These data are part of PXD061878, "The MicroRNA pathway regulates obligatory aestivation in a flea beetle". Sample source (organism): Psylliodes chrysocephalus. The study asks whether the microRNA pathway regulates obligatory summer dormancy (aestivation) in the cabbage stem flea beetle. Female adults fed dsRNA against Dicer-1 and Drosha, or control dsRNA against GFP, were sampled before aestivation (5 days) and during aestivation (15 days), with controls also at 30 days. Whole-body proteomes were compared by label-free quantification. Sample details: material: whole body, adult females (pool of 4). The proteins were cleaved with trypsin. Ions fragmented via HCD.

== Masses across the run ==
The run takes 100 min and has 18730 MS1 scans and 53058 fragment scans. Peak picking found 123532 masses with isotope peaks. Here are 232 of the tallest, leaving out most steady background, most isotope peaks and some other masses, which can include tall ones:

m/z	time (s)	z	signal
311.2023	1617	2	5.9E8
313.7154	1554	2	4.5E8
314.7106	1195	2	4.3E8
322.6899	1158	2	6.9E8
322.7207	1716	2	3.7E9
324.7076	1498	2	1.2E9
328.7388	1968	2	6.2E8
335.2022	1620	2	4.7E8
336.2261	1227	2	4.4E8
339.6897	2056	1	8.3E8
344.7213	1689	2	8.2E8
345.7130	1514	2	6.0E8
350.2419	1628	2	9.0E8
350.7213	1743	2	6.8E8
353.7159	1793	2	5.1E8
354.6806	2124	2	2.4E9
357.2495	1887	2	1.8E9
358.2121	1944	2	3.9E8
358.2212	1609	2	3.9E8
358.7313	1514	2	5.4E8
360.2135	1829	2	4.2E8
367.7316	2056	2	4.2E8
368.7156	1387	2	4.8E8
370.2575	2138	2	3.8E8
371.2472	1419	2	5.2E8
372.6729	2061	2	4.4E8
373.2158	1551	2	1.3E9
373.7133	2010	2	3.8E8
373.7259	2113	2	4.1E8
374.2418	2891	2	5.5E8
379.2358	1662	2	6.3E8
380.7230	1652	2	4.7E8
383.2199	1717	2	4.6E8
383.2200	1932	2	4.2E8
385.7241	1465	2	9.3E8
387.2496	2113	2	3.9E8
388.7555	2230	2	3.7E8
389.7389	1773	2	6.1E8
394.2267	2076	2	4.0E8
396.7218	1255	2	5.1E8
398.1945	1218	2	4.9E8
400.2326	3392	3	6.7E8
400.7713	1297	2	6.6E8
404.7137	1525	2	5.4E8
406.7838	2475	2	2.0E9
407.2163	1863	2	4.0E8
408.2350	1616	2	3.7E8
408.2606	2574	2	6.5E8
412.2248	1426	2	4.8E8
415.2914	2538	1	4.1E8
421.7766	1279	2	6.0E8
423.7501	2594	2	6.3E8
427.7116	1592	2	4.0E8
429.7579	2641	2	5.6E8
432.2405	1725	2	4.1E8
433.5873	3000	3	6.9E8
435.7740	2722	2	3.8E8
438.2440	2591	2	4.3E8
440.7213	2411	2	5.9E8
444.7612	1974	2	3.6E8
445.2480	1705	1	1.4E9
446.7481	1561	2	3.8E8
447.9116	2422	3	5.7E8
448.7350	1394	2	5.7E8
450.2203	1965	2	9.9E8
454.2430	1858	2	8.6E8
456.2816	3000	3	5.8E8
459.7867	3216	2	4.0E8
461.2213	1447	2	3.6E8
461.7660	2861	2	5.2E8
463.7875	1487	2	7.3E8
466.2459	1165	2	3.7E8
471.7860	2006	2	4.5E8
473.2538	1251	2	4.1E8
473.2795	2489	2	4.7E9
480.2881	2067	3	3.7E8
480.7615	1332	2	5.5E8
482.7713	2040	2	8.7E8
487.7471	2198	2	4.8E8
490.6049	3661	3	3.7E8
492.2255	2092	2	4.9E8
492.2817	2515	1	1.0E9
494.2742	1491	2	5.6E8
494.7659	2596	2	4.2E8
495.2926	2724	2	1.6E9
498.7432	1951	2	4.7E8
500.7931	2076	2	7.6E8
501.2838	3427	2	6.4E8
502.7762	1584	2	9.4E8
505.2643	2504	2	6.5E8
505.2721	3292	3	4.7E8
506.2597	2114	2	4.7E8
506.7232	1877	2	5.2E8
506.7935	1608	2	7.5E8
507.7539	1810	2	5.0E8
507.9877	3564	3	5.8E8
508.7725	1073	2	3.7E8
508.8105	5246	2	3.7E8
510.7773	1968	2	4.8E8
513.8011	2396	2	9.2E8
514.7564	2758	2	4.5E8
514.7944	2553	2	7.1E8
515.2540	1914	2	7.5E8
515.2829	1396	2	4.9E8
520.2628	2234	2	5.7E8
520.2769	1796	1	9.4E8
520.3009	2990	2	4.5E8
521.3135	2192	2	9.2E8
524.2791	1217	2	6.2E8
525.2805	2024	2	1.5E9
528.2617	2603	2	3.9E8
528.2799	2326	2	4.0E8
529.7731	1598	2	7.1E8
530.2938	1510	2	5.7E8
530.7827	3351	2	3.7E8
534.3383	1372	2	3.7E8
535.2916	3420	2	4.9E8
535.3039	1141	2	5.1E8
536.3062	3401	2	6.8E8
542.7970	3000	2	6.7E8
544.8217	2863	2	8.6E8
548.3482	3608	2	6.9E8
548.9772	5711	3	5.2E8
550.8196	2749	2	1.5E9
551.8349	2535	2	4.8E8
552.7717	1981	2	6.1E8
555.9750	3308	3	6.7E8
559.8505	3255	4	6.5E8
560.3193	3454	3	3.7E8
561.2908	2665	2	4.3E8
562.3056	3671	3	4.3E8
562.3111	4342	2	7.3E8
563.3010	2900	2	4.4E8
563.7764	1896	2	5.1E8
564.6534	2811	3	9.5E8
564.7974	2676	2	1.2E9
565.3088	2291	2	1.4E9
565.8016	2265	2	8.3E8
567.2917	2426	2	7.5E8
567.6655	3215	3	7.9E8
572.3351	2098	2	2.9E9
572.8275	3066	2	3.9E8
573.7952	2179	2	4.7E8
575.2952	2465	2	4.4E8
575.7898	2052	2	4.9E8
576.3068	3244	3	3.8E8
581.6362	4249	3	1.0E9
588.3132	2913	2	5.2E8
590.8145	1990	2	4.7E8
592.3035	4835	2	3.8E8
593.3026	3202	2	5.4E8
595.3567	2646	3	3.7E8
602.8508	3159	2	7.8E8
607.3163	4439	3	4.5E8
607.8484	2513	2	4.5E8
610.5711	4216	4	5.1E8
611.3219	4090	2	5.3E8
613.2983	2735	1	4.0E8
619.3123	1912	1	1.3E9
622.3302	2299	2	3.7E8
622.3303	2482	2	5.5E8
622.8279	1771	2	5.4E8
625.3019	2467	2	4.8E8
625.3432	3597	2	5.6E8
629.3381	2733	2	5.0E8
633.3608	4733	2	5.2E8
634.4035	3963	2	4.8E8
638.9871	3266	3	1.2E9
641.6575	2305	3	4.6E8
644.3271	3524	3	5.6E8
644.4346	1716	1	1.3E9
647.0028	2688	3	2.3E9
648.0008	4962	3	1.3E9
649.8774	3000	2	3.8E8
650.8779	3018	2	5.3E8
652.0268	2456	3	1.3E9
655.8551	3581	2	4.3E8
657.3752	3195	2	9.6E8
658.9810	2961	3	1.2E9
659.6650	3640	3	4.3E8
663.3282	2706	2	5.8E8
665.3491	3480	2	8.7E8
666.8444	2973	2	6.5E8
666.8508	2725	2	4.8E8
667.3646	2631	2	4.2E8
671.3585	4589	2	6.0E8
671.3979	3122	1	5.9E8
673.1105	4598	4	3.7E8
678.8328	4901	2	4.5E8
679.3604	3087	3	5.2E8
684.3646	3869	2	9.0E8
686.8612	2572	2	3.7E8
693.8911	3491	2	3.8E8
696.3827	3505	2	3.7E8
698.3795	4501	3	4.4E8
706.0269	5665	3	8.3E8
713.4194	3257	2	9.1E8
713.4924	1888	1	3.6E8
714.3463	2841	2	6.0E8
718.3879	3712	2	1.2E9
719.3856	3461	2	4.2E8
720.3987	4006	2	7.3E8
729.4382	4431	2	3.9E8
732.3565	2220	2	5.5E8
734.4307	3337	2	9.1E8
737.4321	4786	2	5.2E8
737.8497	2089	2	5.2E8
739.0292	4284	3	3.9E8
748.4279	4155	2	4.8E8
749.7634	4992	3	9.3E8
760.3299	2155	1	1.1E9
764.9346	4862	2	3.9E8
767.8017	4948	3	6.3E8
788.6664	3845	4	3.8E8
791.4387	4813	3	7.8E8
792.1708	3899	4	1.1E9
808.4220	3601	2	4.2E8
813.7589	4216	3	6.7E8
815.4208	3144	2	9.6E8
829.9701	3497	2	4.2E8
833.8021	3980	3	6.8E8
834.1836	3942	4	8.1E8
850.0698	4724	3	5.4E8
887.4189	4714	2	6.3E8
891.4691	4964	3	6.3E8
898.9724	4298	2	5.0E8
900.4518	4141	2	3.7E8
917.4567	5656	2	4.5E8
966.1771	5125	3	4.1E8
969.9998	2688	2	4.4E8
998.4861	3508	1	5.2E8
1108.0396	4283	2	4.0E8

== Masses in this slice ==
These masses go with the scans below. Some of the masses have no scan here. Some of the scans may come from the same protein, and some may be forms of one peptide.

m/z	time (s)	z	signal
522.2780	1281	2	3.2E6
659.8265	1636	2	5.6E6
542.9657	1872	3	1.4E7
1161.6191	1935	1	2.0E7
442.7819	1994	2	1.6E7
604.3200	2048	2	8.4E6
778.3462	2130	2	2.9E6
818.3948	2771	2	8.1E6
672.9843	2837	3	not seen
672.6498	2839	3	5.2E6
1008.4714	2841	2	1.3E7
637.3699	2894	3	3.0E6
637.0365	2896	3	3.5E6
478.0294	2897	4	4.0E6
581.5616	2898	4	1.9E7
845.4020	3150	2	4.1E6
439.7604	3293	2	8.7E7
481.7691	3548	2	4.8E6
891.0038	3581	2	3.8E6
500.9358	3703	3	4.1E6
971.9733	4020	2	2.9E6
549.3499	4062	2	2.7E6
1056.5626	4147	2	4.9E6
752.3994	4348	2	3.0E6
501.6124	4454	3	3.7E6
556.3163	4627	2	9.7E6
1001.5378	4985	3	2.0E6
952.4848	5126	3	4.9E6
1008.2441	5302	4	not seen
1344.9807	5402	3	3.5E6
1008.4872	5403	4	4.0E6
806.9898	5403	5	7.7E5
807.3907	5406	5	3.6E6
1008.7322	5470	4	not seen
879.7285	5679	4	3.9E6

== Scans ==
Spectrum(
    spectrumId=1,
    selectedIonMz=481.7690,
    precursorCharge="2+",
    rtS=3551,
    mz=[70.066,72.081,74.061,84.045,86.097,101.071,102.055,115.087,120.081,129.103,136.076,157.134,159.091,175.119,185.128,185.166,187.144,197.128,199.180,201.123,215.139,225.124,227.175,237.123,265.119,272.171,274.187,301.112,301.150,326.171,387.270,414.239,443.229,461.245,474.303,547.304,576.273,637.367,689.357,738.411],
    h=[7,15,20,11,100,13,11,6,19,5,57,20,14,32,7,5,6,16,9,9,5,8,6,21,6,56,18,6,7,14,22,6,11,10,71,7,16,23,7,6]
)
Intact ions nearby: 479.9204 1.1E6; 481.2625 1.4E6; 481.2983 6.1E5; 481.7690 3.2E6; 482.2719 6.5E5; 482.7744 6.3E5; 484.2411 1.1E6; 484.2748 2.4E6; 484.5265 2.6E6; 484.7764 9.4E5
Ions assigned: [(175.119, "y1+ +R"), (274.187, "y2+ +V"), (387.270, "y3+ +L"), (474.303, "y4+ +S"), (637.367, "y5+ +Y"), (738.411, "y6+ +T"), (225.124, "b2+ +(-17.03)-QL"), (326.171, "b3+ +T"), (689.357, "b6+ +YSL"), (84.045, "a1+"), (197.128, "a2+"), (187.144, "LT-CO internal"), (201.123, "SL internal"), (215.139, "LT internal"), (237.123, "TY-CO internal"), (265.119, "TY internal"), (72.081, "imm(V)"), (74.061, "imm(T)"), (86.097, "imm(L/I)"), (101.071, "imm(Q)"), (136.076, "imm(Y)")]
Match: (-17.03)-QLTYSLVR (prob. 0.99)

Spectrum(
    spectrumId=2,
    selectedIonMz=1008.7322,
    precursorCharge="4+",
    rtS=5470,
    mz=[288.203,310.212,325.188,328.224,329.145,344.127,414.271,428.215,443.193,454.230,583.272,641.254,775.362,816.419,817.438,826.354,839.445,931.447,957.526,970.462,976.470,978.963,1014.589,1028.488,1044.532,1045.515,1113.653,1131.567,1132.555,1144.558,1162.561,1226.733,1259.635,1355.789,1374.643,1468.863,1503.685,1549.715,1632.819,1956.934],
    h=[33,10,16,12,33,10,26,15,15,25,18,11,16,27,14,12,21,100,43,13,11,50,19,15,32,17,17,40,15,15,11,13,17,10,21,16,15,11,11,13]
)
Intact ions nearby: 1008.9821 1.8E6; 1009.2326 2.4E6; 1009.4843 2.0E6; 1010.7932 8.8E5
Ions assigned: [(288.203, "y2+ +LR"), (816.419, "y7+"), (931.447, "y8+ +N(+0.98)"), (1044.532, "y9+ +I"), (1131.567, "y10+ +S"), (1259.635, "y12+ +GA"), (328.224, "b3+ +LLT"), (976.470, "b9+"), (1162.561, "b11+ +SV"), (1549.715, "b14+ +C(+57.02)NI"), (310.212, "b3-H2O+"), (1144.558, "b11-H2O+"), (325.188, "PNL internal"), (329.145, "VND internal"), (428.215, "VNDV internal"), (454.230, "PNLE internal"), (583.272, "PNLEE internal")]
Match: LLTLSSDMDSVC(+57.02)NIVNDVVPNLEENGASIN(+0.98)GNELDLR via the M+1 peak (prob. 0.90)

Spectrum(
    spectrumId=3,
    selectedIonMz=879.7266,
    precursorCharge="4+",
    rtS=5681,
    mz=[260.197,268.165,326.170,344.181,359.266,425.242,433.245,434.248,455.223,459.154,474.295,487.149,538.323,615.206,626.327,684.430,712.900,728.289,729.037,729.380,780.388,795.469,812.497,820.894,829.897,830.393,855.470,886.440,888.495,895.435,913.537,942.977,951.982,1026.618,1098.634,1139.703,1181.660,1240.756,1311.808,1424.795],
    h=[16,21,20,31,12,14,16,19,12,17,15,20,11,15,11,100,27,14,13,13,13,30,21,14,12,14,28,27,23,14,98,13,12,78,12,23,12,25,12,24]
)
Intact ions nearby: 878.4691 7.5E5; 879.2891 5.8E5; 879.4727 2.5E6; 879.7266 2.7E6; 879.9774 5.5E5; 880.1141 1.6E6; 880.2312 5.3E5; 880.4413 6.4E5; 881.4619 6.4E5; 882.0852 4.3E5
Ions assigned: [(260.197, "y2+ +LK"), (359.266, "y3+ +V"), (474.295, "y4+ +D"), (684.430, "y6+ +PL"), (812.497, "y7+ +Q"), (913.537, "y8+ +T"), (1026.618, "y9+ +L"), (1139.703, "y10+ +L"), (1240.756, "y11+ +T"), (1311.808, "y12+ +A"), (344.181, "b3+ +TEI"), (895.435, "b16++"), (951.982, "b17++ +I"), (795.469, "y7-NH3+"), (326.170, "b3-H2O+"), (829.897, "b15-H2O++"), (830.393, "b15-NH3++"), (886.440, "b16-H2O++"), (942.977, "b17-H2O++"), (425.242, "PLDV internal"), (538.323, "PLDVL internal")]
Match: TEIFNDNLGTHFLSSLIAGTAATLLTQPLDVLK via the M+2 peak (prob. 0.90)

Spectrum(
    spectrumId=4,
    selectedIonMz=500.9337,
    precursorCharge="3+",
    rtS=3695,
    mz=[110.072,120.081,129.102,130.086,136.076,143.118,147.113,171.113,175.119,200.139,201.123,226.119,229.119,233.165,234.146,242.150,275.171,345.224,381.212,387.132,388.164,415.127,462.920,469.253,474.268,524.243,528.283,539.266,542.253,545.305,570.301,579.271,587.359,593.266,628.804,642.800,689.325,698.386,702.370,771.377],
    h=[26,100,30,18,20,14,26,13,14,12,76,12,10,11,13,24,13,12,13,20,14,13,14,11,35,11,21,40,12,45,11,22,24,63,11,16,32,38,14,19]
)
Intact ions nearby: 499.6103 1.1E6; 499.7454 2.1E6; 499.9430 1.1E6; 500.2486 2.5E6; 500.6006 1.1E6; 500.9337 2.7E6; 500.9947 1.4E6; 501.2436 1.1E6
Ions assigned: [(147.113, "y1+ +K"), (234.146, "y2+ +S"), (381.212, "y3+ +F"), (528.283, "y4+ +F"), (698.386, "y6+ +GI"), (542.253, "b5+"), (689.325, "b6+ +F"), (129.102, "y1-H2O+"), (130.086, "y1-NH3+"), (226.119, "b2-NH3+"), (524.243, "b5-H2O+"), (120.081, "imm(F)")]
Match: KNDPSFIGIFFSK via the M+1 peak (prob. 0.99)

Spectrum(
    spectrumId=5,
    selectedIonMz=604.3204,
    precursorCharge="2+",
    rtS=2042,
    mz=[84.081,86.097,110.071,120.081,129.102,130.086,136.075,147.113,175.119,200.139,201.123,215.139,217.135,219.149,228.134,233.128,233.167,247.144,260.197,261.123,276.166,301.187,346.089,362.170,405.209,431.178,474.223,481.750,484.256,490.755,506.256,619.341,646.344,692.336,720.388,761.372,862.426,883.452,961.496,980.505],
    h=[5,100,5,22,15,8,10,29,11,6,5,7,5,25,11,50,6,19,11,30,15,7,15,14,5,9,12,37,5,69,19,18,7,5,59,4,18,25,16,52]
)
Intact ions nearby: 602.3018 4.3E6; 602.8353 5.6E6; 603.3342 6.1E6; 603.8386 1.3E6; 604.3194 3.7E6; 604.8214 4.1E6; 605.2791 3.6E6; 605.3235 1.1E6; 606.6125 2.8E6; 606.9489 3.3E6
Ions assigned: [(175.119, "y1+ +R"), (276.166, "y2+ +T"), (405.209, "y3+ +E"), (506.256, "y4+ +T"), (619.341, "y5+ +I"), (720.388, "y6+ +T"), (883.452, "y7+ +Y"), (980.505, "y8+ +P"), (490.755, "y8++"), (228.134, "b3+ +GGI"), (481.750, "y8-H2O++"), (200.139, "a3+"), (215.139, "TI internal"), (233.128, "PY-CO internal"), (261.123, "PY internal"), (362.170, "PYT internal"), (86.097, "imm(L/I)"), (136.075, "imm(Y)")]
Match: GGIPYTITETR (prob. 0.99)

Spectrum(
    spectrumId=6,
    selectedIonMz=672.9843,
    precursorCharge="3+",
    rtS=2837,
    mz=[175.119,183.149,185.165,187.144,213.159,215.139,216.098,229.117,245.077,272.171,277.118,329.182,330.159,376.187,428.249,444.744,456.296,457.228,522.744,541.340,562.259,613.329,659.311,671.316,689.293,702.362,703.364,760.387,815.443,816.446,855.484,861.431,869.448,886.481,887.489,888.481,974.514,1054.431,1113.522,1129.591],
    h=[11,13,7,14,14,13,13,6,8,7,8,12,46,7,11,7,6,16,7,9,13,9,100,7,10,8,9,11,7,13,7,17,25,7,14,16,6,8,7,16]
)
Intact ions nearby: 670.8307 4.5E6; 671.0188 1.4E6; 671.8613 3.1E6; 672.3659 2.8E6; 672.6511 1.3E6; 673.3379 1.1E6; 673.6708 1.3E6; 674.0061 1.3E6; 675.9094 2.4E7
Ions assigned: [(175.119, "y1+ +R"), (562.259, "y5+"), (659.311, "y6+ +P"), (330.159, "y6++"), (869.448, "y8+ +PL"), (1113.522, "y10+ +DE"), (689.293, "b7+"), (216.098, "SGA internal"), (329.182, "NIT internal")]
Match: MDSGANITIDEPLPGSNER via the M+1 peak (prob. 0.90)

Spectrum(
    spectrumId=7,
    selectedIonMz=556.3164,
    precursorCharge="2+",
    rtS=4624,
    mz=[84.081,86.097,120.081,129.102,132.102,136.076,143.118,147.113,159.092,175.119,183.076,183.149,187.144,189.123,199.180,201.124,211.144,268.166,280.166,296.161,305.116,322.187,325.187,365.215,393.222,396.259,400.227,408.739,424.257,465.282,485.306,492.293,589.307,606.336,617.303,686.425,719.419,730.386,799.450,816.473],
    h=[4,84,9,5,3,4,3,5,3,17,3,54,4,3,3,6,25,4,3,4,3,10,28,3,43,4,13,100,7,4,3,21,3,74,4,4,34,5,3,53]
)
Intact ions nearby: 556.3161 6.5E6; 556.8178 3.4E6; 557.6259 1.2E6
Ions assigned: [(175.119, "y1+ +R"), (322.187, "y2+ +F"), (393.222, "y3+ +A"), (492.293, "y4+ +V"), (606.336, "y5+ +N"), (816.473, "y7+ +PL"), (408.739, "y7++"), (465.282, "y8++ +L"), (183.076, "b2+ +(-17.03)-QA"), (296.161, "b3+ +L"), (589.307, "y5-NH3+"), (799.450, "y7-NH3+"), (400.227, "y7-NH3++"), (268.166, "a3+"), (183.149, "LP-CO internal"), (211.144, "LP internal"), (325.187, "PLN internal"), (424.257, "PLNV internal"), (86.097, "imm(L/I)"), (120.081, "imm(F)")]
Match: (-17.03)-QALPLNVAFR (prob. 0.99)

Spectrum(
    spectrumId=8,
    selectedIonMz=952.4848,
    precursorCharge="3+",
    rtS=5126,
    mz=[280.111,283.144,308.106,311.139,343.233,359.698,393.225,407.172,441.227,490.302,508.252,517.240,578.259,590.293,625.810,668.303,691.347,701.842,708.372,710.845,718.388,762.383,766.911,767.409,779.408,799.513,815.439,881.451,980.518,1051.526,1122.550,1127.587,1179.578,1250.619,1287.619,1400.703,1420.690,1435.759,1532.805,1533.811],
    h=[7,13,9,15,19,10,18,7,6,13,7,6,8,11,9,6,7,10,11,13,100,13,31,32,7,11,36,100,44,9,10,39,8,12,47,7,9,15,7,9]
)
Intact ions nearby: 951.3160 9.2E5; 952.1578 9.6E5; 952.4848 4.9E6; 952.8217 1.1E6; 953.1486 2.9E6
Ions assigned: [(343.233, "y3+ +PVK"), (490.302, "y4+ +F"), (799.513, "y7+ +PLV"), (1435.759, "y12+"), (718.388, "y12++"), (1532.805, "y13+ +P"), (766.911, "y13++"), (815.439, "y14++ +P"), (668.303, "PPPNFD internal"), (767.409, "y13++ isotope"), (1533.811, "y13+ isotope")]
Match: VSINGYLEFSDPPPNFDYPLVFPVK via the M+1 peak (prob. 0.85) or VSIN(+0.98)GYLEFSDPPPNFDYPLVFPVK (prob. 0.05)
Either deamidation, or the instrument picked a heavier isotope.

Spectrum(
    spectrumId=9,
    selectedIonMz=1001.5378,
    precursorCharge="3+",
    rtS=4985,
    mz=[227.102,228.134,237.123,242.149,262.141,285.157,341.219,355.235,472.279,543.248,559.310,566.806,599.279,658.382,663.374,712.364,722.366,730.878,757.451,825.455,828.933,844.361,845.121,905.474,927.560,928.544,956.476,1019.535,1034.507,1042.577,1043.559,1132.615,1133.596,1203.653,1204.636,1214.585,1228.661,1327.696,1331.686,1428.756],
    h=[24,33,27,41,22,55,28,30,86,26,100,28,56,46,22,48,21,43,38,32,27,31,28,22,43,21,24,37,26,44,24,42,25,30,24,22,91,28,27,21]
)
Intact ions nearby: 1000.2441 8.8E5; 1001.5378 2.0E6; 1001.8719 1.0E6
Ions assigned: [(262.141, "y2+ +DK"), (472.279, "y4+ +PL"), (559.310, "y5+ +S"), (658.382, "y6+ +V"), (757.451, "y7+ +V"), (927.560, "y9+ +GI"), (1042.577, "y10+ +D"), (1228.661, "y11+ +W"), (1428.756, "y13+ +TV"), (663.374, "b6+"), (905.474, "b9+ +GNA"), (1019.535, "b10+ +N"), (1132.615, "b11+ +I"), (566.806, "b11++"), (1203.653, "b12+ +A"), (1331.686, "b13+ +Q"), (730.878, "b14++ +E"), (722.366, "b14-NH3++"), (828.933, "b16-H2O++"), (228.134, "NI internal")]
Match: HILGLEGNANIAQELTVWDGIVVSPLDK via the M+1 peak (prob. 0.99)

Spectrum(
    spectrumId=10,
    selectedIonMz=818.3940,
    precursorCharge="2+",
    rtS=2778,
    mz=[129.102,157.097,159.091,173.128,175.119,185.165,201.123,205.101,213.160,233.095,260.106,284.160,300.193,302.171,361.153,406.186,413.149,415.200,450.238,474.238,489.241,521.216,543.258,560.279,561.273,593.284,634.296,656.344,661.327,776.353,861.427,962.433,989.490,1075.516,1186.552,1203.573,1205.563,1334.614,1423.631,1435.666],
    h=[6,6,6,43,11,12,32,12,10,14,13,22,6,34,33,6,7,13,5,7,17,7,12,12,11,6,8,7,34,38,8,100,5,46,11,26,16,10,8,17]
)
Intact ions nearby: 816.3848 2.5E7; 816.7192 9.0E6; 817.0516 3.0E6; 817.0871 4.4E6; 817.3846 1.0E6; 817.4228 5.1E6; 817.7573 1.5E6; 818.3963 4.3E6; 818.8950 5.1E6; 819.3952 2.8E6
Ions assigned: [(175.119, "y1+ +R"), (489.241, "y4+ +GQE"), (560.279, "y5+ +A"), (661.327, "y6+ +T"), (776.353, "y7+ +D"), (962.433, "y8+ +W"), (1075.516, "y9+ +I"), (1203.573, "y10+ +Q"), (1334.614, "y11+ +M"), (1435.666, "y12+ +T"), (201.123, "b2+ +TV"), (302.171, "b3+ +T"), (561.273, "b5+ +MQ"), (593.284, "y10-H2O++"), (284.160, "b3-H2O+"), (415.200, "b4-H2O+"), (543.258, "b5-H2O+"), (656.344, "b6-H2O+"), (1186.552, "b11-H2O+"), (173.128, "a2+"), (205.101, "TM-CO internal"), (233.095, "TM internal"), (260.106, "MQ internal"), (361.153, "TMQ internal"), (474.238, "TMQI internal"), (159.091, "imm(W)")]
Match: TVTMQIWDTAGQER (prob. 0.99)

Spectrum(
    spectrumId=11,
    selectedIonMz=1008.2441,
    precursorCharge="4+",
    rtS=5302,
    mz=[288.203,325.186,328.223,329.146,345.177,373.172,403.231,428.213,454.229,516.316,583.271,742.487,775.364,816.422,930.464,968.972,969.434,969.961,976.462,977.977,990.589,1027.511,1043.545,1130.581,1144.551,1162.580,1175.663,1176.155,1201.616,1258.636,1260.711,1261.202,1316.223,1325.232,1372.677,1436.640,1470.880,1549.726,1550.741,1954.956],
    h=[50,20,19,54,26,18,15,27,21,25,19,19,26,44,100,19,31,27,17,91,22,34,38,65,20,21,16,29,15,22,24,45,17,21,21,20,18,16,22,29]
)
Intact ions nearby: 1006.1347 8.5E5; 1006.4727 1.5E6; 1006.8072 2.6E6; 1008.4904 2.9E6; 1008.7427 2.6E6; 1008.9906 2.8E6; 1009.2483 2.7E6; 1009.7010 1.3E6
Ions assigned: [(288.203, "y2+ +LR"), (403.231, "y3+ +D"), (516.316, "y4+ +L"), (816.422, "y7+ +GNE"), (930.464, "y8+ +N"), (1043.545, "y9+ +I"), (1130.581, "y10+ +S"), (1201.616, "y11+ +A"), (1258.636, "y12+ +G"), (1372.677, "y13+ +N"), (1954.956, "y18+"), (977.977, "y18++"), (1027.511, "y19++ +V"), (328.223, "b3+ +LLT"), (976.462, "b9+"), (1436.640, "b13+"), (1549.726, "b14+ +I"), (968.972, "y18-H2O++"), (1144.551, "b11-H2O+"), (325.186, "PNL internal"), (329.146, "VND internal"), (428.213, "VNDV internal"), (454.229, "PNLE internal"), (583.271, "PNLEE internal"), (1550.741, "b14+ isotope")]
Match: LLTLSSDMDSVC(+57.02)NIVNDVVPNLEENGASINGNELDLR (prob. 0.90)

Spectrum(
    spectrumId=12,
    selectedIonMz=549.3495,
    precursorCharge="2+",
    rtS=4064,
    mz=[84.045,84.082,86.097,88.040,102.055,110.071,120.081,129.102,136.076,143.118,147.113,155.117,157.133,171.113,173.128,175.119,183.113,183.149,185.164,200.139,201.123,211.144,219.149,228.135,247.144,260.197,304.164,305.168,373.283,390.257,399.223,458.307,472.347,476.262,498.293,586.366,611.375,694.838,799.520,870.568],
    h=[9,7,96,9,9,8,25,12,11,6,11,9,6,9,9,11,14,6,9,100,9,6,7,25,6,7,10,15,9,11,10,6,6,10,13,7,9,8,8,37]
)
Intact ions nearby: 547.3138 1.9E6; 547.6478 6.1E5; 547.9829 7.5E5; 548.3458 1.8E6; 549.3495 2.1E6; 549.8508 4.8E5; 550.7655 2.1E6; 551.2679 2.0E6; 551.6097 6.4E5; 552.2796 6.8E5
Ions assigned: [(147.113, "y1+ +K"), (260.197, "y2+ +L"), (373.283, "y3+ +I"), (472.347, "y4+ +V"), (799.520, "y7+ +DIV"), (870.568, "y8+ +A"), (228.135, "b2+ +NI"), (129.102, "y1-H2O+"), (200.139, "a2+"), (399.223, "ADIV internal"), (84.082, "imm(K-NH3)"), (86.097, "imm(L/I)"), (88.040, "imm(D)")]
Match: NIADIVVILK (prob. 0.99)

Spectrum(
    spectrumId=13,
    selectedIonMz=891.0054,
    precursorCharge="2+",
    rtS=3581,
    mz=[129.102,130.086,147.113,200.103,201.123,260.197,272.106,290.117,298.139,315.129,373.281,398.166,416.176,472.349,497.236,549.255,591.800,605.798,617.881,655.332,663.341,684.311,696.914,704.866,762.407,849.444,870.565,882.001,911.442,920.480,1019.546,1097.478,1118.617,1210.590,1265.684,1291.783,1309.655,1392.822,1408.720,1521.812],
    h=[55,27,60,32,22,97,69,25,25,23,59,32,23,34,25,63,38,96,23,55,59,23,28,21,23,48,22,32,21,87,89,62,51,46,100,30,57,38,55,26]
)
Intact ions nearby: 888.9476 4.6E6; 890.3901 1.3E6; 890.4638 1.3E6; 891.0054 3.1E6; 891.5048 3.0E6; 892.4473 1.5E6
Compared with scan 12, the neutral mass is about 683.31 Da heavier. The peaks in common include that scan's y1+, y2+, y3+, y4+ and y8+. Shifted by that mass: that scan's b2+ to 911.442 (b9+ here).
Ions assigned: [(147.113, "y1+ +K"), (260.197, "y2+ +L"), (373.281, "y3+ +I"), (472.349, "y4+ +V"), (870.565, "y8+"), (617.881, "y11++ +HNI"), (1291.783, "y12+ +G"), (1392.822, "y13+ +T"), (696.914, "y13++"), (290.117, "b3+ +GTM"), (684.311, "b7+"), (911.442, "b9+ +NI"), (549.255, "b11++ +AD"), (1210.590, "b12+ +I"), (605.798, "b12++"), (1309.655, "b13+ +V"), (655.332, "b13++"), (1408.720, "b14+ +V"), (704.866, "b14++"), (1521.812, "b15+ +I"), (129.102, "y1-H2O+"), (130.086, "y1-NH3+"), (272.106, "b3-H2O+"), (882.001, "p-H2O++"), (201.123, "VT internal")]
Match: GTMVTGHNIADIVVILK (prob. 0.99)

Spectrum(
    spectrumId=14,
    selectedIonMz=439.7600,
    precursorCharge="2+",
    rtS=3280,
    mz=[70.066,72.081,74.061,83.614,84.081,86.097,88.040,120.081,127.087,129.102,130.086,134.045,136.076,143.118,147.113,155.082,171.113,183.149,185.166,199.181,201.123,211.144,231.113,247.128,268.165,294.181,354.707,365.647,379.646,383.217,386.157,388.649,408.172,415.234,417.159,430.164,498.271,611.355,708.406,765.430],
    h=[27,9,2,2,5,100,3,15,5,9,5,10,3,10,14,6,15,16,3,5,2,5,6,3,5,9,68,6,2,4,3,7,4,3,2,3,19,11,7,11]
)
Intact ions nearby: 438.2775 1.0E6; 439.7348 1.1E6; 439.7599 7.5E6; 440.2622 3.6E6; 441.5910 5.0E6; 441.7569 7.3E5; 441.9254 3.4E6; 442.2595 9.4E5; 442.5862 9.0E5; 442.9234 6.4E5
Ions assigned: [(147.113, "y1+ +K"), (294.181, "y2+ +F"), (498.271, "y4+ +GF"), (611.355, "y5+ +L"), (708.406, "y6+ +P"), (354.707, "y6++"), (765.430, "y7+ +G"), (383.217, "y7++"), (171.113, "b2+ +LG"), (268.165, "b3+ +P"), (129.102, "y1-H2O+"), (130.086, "y1-NH3+"), (143.118, "a2+"), (127.087, "GP-CO internal"), (155.082, "GP internal"), (183.149, "PL-CO internal"), (211.144, "PL internal"), (415.234, "PLGF internal"), (70.066, "imm(P)"), (84.081, "imm(K-NH3)"), (86.097, "imm(L/I)"), (120.081, "imm(F)")]
Match: LGPLGFFK (prob. 0.99)

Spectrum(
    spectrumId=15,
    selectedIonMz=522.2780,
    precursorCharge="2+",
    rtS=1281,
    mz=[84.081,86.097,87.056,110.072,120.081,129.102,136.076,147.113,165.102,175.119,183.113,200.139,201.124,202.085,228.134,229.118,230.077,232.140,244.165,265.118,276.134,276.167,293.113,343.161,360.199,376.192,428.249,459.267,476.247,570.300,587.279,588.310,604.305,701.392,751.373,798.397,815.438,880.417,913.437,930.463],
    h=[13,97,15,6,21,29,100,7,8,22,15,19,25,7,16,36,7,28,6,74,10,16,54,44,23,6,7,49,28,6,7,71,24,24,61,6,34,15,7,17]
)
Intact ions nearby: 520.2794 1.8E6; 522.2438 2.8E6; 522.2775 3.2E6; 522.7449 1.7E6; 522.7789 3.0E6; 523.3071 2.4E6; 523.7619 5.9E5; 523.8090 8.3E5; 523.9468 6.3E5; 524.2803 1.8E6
Ions assigned: [(175.119, "y1+ +R"), (232.140, "y2+ +G"), (360.199, "y3+ +Q"), (459.267, "y4+ +V"), (588.310, "y5+ +E"), (701.392, "y6+ +L"), (815.438, "y7+ +N"), (930.463, "y8+ +D"), (229.118, "b2+ +LD"), (343.161, "b3+ +N"), (570.300, "y5-H2O+"), (913.437, "y8-NH3+"), (201.124, "a2+"), (200.139, "NL-CO internal"), (228.134, "NL internal"), (230.077, "DN internal"), (86.097, "imm(L/I)"), (87.056, "imm(N)")]
Match: LDNLEVQGR (prob. 0.99)

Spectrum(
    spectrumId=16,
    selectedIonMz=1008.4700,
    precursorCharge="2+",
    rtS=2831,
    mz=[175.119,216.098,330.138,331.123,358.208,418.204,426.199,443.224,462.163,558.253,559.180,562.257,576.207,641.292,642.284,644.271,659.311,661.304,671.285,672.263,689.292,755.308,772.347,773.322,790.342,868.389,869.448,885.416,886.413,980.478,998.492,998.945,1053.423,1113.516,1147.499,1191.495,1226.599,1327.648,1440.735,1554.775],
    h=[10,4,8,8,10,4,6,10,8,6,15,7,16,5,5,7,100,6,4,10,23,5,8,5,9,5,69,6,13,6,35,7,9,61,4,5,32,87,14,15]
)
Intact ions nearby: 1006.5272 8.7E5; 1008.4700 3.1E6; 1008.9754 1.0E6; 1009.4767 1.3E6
Ions assigned: [(175.119, "y1+ +R"), (418.204, "y3+ +NE"), (562.257, "y5+ +GS"), (659.311, "y6+ +P"), (869.448, "y8+ +PL"), (998.492, "y9+ +E"), (1113.516, "y10+ +D"), (1226.599, "y11+ +I"), (1327.648, "y12+ +T"), (1440.735, "y13+ +I"), (1554.775, "y14+ +N"), (462.163, "b5+"), (576.207, "b6+ +N"), (689.292, "b7+ +I"), (790.342, "b8+ +T"), (1147.499, "b11+ +IDE"), (642.284, "y6-NH3+"), (980.478, "y9-H2O+"), (559.180, "b6-NH3+"), (671.285, "b7-H2O+"), (672.263, "b7-NH3+"), (885.416, "b9-H2O+"), (216.098, "SGA internal"), (330.138, "SGAN internal"), (331.123, "SNE internal")]
Match: MDSGANITIDEPLPGSNER (prob. 0.99)

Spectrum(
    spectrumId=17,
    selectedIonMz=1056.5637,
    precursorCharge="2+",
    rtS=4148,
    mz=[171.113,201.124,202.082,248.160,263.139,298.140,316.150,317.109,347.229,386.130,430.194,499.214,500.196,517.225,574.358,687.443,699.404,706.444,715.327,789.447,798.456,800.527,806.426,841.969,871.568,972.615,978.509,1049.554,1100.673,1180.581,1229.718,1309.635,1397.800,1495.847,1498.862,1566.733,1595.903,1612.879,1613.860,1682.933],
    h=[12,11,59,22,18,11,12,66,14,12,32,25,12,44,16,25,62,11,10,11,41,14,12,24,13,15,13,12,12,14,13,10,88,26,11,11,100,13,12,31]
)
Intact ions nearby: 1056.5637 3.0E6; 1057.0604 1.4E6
Ions assigned: [(248.160, "y2+ +TK"), (347.229, "y3+ +V"), (574.358, "y5+ +NL"), (687.443, "y6+ +L"), (800.527, "y7+ +I"), (871.568, "y8+ +A"), (972.615, "y9+ +T"), (1100.673, "y10+ +Q"), (1229.718, "y11+ +E"), (1397.800, "y13+ +PA"), (699.404, "y13++"), (1498.862, "y14+ +T"), (1595.903, "y15+ +P"), (798.456, "y15++"), (1682.933, "y16+ +S"), (841.969, "y16++"), (202.082, "b2+ +NS"), (317.109, "b3+ +D"), (430.194, "b4+ +L"), (517.225, "b5+ +S"), (715.327, "b7+ +PT"), (789.447, "y15-H2O++"), (499.214, "b5-H2O+"), (500.196, "b5-NH3+"), (201.124, "LS internal"), (298.140, "PAE internal"), (316.150, "SDL internal")]
Match: NSDLSPTPAEQTAILNLVTK (prob. 0.99)

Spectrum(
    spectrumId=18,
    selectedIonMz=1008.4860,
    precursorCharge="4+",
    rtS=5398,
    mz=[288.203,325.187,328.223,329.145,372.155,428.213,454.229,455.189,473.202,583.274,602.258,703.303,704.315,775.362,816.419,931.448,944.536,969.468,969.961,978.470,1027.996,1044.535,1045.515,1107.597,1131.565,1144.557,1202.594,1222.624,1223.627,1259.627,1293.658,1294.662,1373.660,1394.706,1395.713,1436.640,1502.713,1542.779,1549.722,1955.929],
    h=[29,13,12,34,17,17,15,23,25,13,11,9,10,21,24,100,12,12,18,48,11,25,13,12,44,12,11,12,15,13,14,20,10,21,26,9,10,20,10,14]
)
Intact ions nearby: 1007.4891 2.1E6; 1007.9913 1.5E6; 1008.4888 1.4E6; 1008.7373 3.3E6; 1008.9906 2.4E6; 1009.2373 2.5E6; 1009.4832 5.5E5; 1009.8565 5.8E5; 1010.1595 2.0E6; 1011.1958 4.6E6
Relative to scan 11, the neutral mass is about 0.97 Da heavier. The peaks in common include scan 11's b3+, b13+, b14+, y2+ and y7+. Shifted by that mass: scan 11's y8+ to 931.448, y9+ to 1044.535, y10+ to 1131.565, y11+ to 1202.594, y12+ to 1259.627.
Ions assigned: [(288.203, "y2+ +LR"), (816.419, "y7+"), (931.448, "y8+ +N(+0.98)"), (1044.535, "y9+ +I"), (1131.565, "y10+ +S"), (1202.594, "y11+ +A"), (1259.627, "y12+ +G"), (1373.660, "y13+ +N"), (1502.713, "y14+ +E"), (1955.929, "y18+"), (978.470, "y18++"), (1027.996, "y19++ +V"), (328.223, "b3+ +LLT"), (1436.640, "b13+"), (1549.722, "b14+ +I"), (969.468, "y18-H2O++"), (969.961, "y18-NH3++"), (1144.557, "b11-H2O+"), (325.187, "PNL internal"), (329.145, "VND internal"), (428.213, "VNDV internal"), (454.229, "PNLE internal"), (583.274, "PNLEE internal")]
Match: LLTLSSDMDSVC(+57.02)NIVNDVVPNLEENGASIN(+0.98)GNELDLR (prob. 0.90)

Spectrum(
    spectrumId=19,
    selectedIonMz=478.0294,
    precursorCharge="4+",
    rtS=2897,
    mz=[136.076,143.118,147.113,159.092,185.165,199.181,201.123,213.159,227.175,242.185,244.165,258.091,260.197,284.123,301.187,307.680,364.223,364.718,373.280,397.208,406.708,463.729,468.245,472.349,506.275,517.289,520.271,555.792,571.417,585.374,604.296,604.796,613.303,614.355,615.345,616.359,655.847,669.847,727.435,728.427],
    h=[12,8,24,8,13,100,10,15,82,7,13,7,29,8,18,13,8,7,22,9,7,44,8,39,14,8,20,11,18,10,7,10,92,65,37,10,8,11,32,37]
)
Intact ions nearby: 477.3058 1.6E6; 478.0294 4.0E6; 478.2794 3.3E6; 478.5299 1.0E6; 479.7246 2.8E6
Compared with scan 13, this peptide measures about 128.09 Da heavier. Recurring here: that scan's y1+, y2+, y3+ and y4+. Shifted by that mass, divided by the ion's charge: that scan's b11++ to 613.303 (b12++ here), b12++ to 669.847 (b13++ here).
Ions assigned: [(147.113, "y1+ +K"), (260.197, "y2+ +L"), (373.280, "y3+ +I"), (472.349, "y4+ +V"), (571.417, "y5+ +V"), (406.708, "b8++"), (463.729, "b9++ +N"), (520.271, "b10++ +I"), (555.792, "b11++ +A"), (613.303, "b12++ +D"), (669.847, "b13++ +I"), (242.185, "y2-H2O+"), (604.296, "b12-H2O++"), (604.796, "b12-NH3++")]
Match: KGTMVTGHNIADIVVILK (prob. 0.99)

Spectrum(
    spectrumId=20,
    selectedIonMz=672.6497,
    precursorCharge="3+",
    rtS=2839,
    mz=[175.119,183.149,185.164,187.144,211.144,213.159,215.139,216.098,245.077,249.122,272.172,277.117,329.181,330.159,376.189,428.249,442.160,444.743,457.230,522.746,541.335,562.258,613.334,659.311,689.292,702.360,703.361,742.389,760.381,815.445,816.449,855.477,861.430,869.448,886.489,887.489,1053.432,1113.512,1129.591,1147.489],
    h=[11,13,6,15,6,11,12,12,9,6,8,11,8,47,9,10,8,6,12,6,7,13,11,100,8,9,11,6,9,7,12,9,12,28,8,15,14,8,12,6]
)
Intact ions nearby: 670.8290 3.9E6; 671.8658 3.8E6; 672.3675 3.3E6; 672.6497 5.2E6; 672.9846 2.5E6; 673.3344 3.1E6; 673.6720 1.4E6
Same neutral mass as scan 16, at another charge and at about the same time. The peaks in common include scan 16's b7+, b11+, y1+, y5+, y6+, y8+ and y10+.
Ions assigned: [(175.119, "y1+ +R"), (562.258, "y5+"), (659.311, "y6+ +P"), (330.159, "y6++"), (869.448, "y8+ +PL"), (1113.512, "y10+ +DE"), (689.292, "b7+"), (1147.489, "b11+"), (183.149, "PL-CO internal"), (187.144, "IT-CO internal"), (211.144, "PL internal"), (215.139, "IT internal"), (216.098, "SGA internal"), (245.077, "DE internal"), (329.181, "NIT internal")]
Match: MDSGANITIDEPLPGSNER (prob. 0.90)

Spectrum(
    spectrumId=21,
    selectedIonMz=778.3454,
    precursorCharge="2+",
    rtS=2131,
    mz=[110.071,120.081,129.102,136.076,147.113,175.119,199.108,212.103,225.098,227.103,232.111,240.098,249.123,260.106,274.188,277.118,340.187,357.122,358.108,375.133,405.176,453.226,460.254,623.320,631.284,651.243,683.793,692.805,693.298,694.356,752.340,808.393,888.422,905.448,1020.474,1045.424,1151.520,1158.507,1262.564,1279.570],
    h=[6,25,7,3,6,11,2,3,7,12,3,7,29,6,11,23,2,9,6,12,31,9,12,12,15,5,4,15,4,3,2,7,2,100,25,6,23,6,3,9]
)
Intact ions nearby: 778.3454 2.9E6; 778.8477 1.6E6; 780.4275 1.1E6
Ions assigned: [(175.119, "y1+ +R"), (274.188, "y2+ +V"), (460.254, "y4+ +GE"), (623.320, "y5+ +Y"), (694.356, "y6+ +A"), (808.393, "y7+ +N"), (905.448, "y8+ +P"), (453.226, "y8++"), (1020.474, "y9+ +D"), (1151.520, "y10+ +M"), (1279.570, "y11+ +Q"), (277.118, "b2+ +FE"), (405.176, "b3+ +Q"), (651.243, "b5+ +MD"), (888.422, "y8-NH3+"), (631.284, "y11-H2O++"), (249.123, "a2+"), (212.103, "PN internal"), (232.111, "QM-CO internal"), (260.106, "QM internal"), (375.133, "QMD internal"), (120.081, "imm(F)"), (136.076, "imm(Y)")]
Match: FEQMDPNAYGEVR (prob. 0.99)

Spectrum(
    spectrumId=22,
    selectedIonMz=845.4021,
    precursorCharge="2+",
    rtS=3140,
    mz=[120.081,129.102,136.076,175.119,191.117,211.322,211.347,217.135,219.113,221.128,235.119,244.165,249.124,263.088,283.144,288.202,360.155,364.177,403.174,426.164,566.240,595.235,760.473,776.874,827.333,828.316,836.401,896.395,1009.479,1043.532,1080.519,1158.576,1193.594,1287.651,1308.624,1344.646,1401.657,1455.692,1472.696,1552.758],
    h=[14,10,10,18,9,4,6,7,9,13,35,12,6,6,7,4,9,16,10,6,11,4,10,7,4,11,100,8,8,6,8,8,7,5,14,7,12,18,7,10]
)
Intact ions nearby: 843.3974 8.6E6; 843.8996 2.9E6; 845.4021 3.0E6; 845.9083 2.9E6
Ions assigned: [(175.119, "y1+ +R"), (896.395, "y7+"), (1009.479, "y8+ +L"), (1080.519, "y9+ +A"), (1193.594, "y10+ +L"), (1308.624, "y11+ +D"), (1455.692, "y12+ +F"), (1552.758, "y13+ +P"), (776.874, "y13++"), (235.119, "b2+ +HP"), (364.177, "b3-H2O+"), (836.401, "p-H2O++"), (360.155, "PFD internal"), (120.081, "imm(F)")]
Match: HPFDLALC(+57.02)ETSFPR (prob. 0.90)

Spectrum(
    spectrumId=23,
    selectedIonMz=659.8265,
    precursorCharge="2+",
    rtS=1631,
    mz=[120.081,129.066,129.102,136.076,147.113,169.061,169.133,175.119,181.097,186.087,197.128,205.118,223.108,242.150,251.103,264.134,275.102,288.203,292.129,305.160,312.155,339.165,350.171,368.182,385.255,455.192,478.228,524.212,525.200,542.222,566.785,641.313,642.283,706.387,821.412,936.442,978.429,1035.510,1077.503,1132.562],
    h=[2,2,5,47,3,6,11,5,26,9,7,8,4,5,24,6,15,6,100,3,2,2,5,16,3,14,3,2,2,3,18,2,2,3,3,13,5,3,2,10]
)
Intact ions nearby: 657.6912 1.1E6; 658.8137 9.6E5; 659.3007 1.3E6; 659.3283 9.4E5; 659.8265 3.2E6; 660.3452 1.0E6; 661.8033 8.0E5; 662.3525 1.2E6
Ions assigned: [(175.119, "y1+ +R"), (978.429, "y8+"), (1077.503, "y9+ +V"), (242.150, "b3+ +AAV")]
Match: AAVVSNINDMER (prob. 0.50)

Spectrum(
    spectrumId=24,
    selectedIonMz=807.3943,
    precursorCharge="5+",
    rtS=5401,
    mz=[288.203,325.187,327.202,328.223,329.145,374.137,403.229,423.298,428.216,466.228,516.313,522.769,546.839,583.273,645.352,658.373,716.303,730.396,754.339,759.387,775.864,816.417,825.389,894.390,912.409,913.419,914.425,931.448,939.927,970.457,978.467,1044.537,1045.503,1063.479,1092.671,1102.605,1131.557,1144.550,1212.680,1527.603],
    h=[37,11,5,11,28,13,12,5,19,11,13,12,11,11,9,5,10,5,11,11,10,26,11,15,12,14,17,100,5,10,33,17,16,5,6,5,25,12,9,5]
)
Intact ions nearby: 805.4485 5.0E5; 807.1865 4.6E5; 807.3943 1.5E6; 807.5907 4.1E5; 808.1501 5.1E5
Ions assigned: [(288.203, "y2+ +LR"), (403.229, "y3+ +D"), (516.313, "y4+ +L"), (645.352, "y5+ +E"), (816.417, "y7+ +GN"), (931.448, "y8+ +N(+0.98)"), (466.228, "y8++"), (1044.537, "y9+ +I"), (522.769, "y9++"), (1131.557, "y10+ +S"), (978.467, "y18++"), (328.223, "b3+ +LLT"), (730.396, "b7+"), (914.425, "y8-NH3+"), (423.298, "b4-H2O+"), (1144.550, "b11-H2O+"), (325.187, "PNL internal"), (327.202, "NIV internal"), (329.145, "VND internal"), (428.216, "VNDV internal"), (583.273, "PNLEE internal")]
Match: LLTLSSDMDSVC(+57.02)NIVNDVVPNLEENGASIN(+0.98)GNELDLR via the M+2 peak (prob. 0.90)

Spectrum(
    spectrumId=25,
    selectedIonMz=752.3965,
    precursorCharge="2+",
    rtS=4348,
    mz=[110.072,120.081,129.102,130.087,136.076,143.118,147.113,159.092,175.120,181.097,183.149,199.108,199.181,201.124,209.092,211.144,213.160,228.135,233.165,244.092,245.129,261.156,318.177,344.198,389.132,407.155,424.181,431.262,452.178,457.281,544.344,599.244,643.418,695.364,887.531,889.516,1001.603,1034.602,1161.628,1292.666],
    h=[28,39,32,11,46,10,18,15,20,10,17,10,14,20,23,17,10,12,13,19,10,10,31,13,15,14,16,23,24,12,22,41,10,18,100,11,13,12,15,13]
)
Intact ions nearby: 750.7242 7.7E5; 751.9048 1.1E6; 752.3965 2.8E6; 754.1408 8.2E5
Ions assigned: [(147.113, "y1+ +K"), (261.156, "y2+ +N"), (318.177, "y3+ +G"), (431.262, "y4+ +L"), (544.344, "y5+ +L"), (643.418, "y6+ +V"), (887.531, "y8+ +PF"), (1034.602, "y9+ +F"), (129.102, "y1-H2O+"), (130.087, "y1-NH3+"), (209.092, "b2-H2O+"), (452.178, "b4-H2O+"), (599.244, "b5-H2O+"), (199.108, "a2+"), (213.160, "VL internal"), (244.092, "EN internal"), (245.129, "FP internal"), (344.198, "PFV internal"), (457.281, "PFVL internal"), (120.081, "imm(F)")]
Match: EPENFPFVLLGNK (prob. 0.99)

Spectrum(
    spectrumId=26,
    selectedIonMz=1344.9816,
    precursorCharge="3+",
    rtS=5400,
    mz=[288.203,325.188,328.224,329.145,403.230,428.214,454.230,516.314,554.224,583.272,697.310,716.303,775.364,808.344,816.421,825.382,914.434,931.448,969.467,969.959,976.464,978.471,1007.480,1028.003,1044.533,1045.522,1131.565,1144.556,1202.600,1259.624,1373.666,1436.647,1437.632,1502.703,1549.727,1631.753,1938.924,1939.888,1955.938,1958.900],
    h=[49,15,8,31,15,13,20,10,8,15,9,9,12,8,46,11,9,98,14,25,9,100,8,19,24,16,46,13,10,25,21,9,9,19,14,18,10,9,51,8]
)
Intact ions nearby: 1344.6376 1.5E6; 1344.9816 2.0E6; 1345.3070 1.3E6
Ions assigned: [(288.203, "y2+ +LR"), (403.230, "y3+ +D"), (516.314, "y4+ +L"), (816.421, "y7+ +GNE"), (931.448, "y8+ +N(+0.98)"), (1044.533, "y9+ +I"), (1131.565, "y10+ +S"), (1202.600, "y11+ +A"), (1259.624, "y12+ +G"), (1373.666, "y13+ +N"), (1502.703, "y14+ +E"), (1631.753, "y15+ +E"), (1955.938, "y18+ +PNL"), (978.471, "y18++"), (1028.003, "y19++ +V"), (328.224, "b3+ +LLT"), (976.464, "b9+"), (1436.647, "b13+"), (1549.727, "b14+ +I"), (969.467, "y18-H2O++"), (969.959, "y18-NH3++"), (1144.556, "b11-H2O+"), (325.188, "PNL internal"), (329.145, "VND internal"), (428.214, "VNDV internal"), (454.230, "PNLE internal"), (583.272, "PNLEE internal"), (697.310, "PNLEEN internal")]
Match: LLTLSSDMDSVC(+57.02)NIVNDVVPNLEENGASIN(+0.98)GNELDLR via the M+2 peak (prob. 0.90)

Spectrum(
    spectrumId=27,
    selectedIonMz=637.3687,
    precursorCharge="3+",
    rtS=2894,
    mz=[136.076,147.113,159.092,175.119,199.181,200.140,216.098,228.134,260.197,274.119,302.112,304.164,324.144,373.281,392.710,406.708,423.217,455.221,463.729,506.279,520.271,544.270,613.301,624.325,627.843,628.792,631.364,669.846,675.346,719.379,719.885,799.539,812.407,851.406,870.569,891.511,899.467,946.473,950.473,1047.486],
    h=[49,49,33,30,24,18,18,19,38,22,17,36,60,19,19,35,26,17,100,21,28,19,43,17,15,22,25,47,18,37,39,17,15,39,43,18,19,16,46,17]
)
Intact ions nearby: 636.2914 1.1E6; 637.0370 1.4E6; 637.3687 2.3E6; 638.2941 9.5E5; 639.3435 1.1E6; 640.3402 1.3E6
Ions assigned: [(147.113, "y1+ +K"), (260.197, "y2+ +L"), (373.281, "y3+ +I"), (870.569, "y8+"), (675.346, "b7+"), (812.407, "b8+ +H"), (406.708, "b8++"), (463.729, "b9++ +N"), (520.271, "b10++ +I"), (613.301, "b12++ +AD"), (669.846, "b13++ +I"), (719.379, "b14++ +V"), (631.364, "p-NH3+++"), (200.140, "NI-CO internal"), (228.134, "NI internal"), (719.885, "b14++ isotope")]
Match: KGTMVTGHNIADIVVILK via the M+1 peak (prob. 0.99)

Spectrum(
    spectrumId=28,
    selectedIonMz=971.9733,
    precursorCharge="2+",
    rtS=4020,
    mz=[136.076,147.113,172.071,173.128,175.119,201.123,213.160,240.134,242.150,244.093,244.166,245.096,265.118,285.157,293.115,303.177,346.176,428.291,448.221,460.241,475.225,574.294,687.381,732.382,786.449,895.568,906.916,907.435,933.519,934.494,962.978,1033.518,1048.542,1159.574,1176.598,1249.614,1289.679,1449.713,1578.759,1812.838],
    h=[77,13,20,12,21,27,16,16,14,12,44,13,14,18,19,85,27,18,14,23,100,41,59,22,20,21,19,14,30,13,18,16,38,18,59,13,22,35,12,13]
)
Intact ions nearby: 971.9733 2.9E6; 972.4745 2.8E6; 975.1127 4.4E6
Ions assigned: [(175.119, "y1+ +R"), (303.177, "y2+ +Q"), (475.225, "y4+ +GD"), (574.294, "y5+ +V"), (687.381, "y6+ +L"), (786.449, "y7+ +V"), (933.519, "y8+ +F"), (1048.542, "y9+ +D"), (1176.598, "y10+ +Q"), (1289.679, "y11+ +I"), (1449.713, "y12+ +C(+57.02)"), (1578.759, "y13+ +E"), (201.123, "b2+ +VT"), (1159.574, "y10-NH3+"), (346.176, "b3-H2O+"), (173.128, "a2+"), (213.160, "VL internal"), (242.150, "IQ internal"), (244.093, "QD internal"), (265.118, "TY internal"), (293.115, "YE internal"), (136.076, "imm(Y)")]
Match: VTYEC(+57.02)IQDFVLVGDQR via the M+1 peak (prob. 0.99)

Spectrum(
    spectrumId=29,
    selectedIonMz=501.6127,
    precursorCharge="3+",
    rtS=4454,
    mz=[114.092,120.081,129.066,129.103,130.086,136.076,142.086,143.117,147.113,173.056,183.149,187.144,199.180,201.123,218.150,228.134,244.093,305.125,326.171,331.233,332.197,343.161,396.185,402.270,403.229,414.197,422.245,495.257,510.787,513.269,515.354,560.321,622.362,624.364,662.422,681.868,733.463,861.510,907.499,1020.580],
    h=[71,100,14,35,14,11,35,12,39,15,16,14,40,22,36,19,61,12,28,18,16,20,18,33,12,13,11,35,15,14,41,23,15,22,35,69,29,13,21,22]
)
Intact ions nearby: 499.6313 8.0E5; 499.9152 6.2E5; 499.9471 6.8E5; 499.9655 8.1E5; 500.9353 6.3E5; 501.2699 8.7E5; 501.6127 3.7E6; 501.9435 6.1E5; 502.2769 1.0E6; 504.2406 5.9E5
Ions assigned: [(147.113, "y1+ +K"), (218.150, "y2+ +A"), (331.233, "y3+ +I"), (402.270, "y4+ +A"), (515.354, "y5+ +L"), (662.422, "y6+ +F"), (733.463, "y7+ +A"), (861.510, "y8+ +Q"), (414.197, "b4+"), (513.269, "b5+ +V"), (129.103, "y1-H2O+"), (130.086, "y1-NH3+"), (201.123, "y2-NH3+"), (396.185, "b4-H2O+"), (495.257, "b5-H2O+"), (228.134, "LN internal"), (332.197, "AFL internal"), (343.161, "NVE internal"), (120.081, "imm(F)")]
Match: EGLNVEQAFLAIAK (prob. 0.99)

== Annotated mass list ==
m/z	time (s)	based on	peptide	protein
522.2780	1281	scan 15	LDNLEVQGR	Protein mesh (A0A9P0CWR4)
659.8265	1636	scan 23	AAVVSNINDMER (uncertain)	Protein mesh (A0A9P0CWR4), if the peptide is right
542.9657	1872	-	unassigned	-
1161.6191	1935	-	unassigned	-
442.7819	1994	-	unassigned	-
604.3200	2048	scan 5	GGIPYTITETR	Protein mesh (A0A9P0CWR4)
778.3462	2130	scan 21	FEQMDPNAYGEVR	Protein mesh (A0A9P0CWR4)
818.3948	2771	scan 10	TVTMQIWDTAGQER	Uncharacterized protein (A0A9P0CX21)
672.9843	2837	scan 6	MDSGANITIDEPLPGSNER via the M+1 peak	K Homology domain-containing protein (A0A9P0GCQ7)
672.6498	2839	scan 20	MDSGANITIDEPLPGSNER	K Homology domain-containing protein (A0A9P0GCQ7)
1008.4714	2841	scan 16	MDSGANITIDEPLPGSNER	K Homology domain-containing protein (A0A9P0GCQ7)
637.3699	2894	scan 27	KGTMVTGHNIADIVVILK via the M+1 peak	DZF domain-containing protein (A0A9P0G872)
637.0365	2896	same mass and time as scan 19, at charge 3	KGTMVTGHNIADIVVILK	DZF domain-containing protein (A0A9P0G872)
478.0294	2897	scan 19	KGTMVTGHNIADIVVILK	DZF domain-containing protein (A0A9P0G872)
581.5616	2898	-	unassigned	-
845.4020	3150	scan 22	HPFDLALC(+57.02)ETSFPR	DZF domain-containing protein (A0A9P0G872)
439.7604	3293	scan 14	LGPLGFFK	Mitochondrial dicarboxylate carrier (A0A9P0CWY4)
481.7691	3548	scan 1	(-17.03)-QLTYSLVR	Mitochondrial dicarboxylate carrier (A0A9P0CWY4)
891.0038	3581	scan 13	GTMVTGHNIADIVVILK	DZF domain-containing protein (A0A9P0G872)
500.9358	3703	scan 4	KNDPSFIGIFFSK via the M+1 peak	Protein mesh (A0A9P0CWR4)
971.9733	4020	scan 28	VTYEC(+57.02)IQDFVLVGDQR via the M+1 peak	Protein mesh (A0A9P0CWR4)
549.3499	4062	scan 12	NIADIVVILK	DZF domain-containing protein (A0A9P0G872)
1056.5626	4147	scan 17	NSDLSPTPAEQTAILNLVTK	DZF domain-containing protein (A0A9P0G872)
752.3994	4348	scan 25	EPENFPFVLLGNK	Uncharacterized protein (A0A9P0CX21)
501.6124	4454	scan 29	EGLNVEQAFLAIAK	Uncharacterized protein (A0A9P0CX21)
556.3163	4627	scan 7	(-17.03)-QALPLNVAFR	DZF domain-containing protein (A0A9P0G872)
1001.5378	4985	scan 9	HILGLEGNANIAQELTVWDGIVVSPLDK via the M+1 peak	DZF domain-containing protein (A0A9P0G872)
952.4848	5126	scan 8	VSINGYLEFSDPPPNFDYPLVFPVK via the M+1 peak	Protein mesh (A0A9P0CWR4)
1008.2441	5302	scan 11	LLTLSSDMDSVC(+57.02)NIVNDVVPNLEENGASINGNELDLR	K Homology domain-containing protein (A0A9P0GCQ7)
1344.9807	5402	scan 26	LLTLSSDMDSVC(+57.02)NIVNDVVPNLEENGASIN(+0.98)GNELDLR via the M+2 peak	K Homology domain-containing protein (A0A9P0GCQ7)
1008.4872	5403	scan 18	LLTLSSDMDSVC(+57.02)NIVNDVVPNLEENGASIN(+0.98)GNELDLR	K Homology domain-containing protein (A0A9P0GCQ7)
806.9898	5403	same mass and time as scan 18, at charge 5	LLTLSSDMDSVC(+57.02)NIVNDVVPNLEENGASIN(+0.98)GNELDLR	K Homology domain-containing protein (A0A9P0GCQ7)
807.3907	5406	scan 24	LLTLSSDMDSVC(+57.02)NIVNDVVPNLEENGASIN(+0.98)GNELDLR via the M+2 peak	K Homology domain-containing protein (A0A9P0GCQ7)
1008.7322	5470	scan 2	LLTLSSDMDSVC(+57.02)NIVNDVVPNLEENGASIN(+0.98)GNELDLR via the M+1 peak	K Homology domain-containing protein (A0A9P0GCQ7)
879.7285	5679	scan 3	TEIFNDNLGTHFLSSLIAGTAATLLTQPLDVLK via the M+2 peak	Mitochondrial dicarboxylate carrier (A0A9P0CWY4)

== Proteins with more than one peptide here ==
- Scans 1, 3 and 14: 3 peptides of Mitochondrial dicarboxylate carrier (PSYICH_LOCUS9761, A0A9P0CWY4). These scans cover residues 72-79, 188-220 and 244-251 of its 283 residues.
- Scans 2, 6, 11, 16, 18, 20, 24 and 26: 2 peptides of K Homology domain-containing protein (PSYICH_LOCUS11688, A0A9P0GCQ7). These scans cover residues 73-109 and 415-433 of its 459 residues.
- Scans 4, 5, 8, 15, 21 and 28: 6 peptides of Protein mesh (PSYICH_LOCUS6866, A0A9P0CWR4). These scans cover residues 14-24, 80-104, 109-121, 732-753 and 1023-1038 of its 1251 residues. Scan 23 may belong here too.
- Scans 7, 9, 12, 13, 17, 19, 22 and 27: 7 peptides of DZF domain-containing protein (PSYICH_LOCUS2487, A0A9P0G872). These scans cover residues 31-44, 62-81, 112-129, 268-277 and 336-363 of its 394 residues.
- Scans 10, 25 and 29: 3 peptides of Uncharacterized protein (PSYICH_LOCUS9117, A0A9P0CX21). These scans cover residues 56-69, 114-126 and 158-171 of its 208 residues.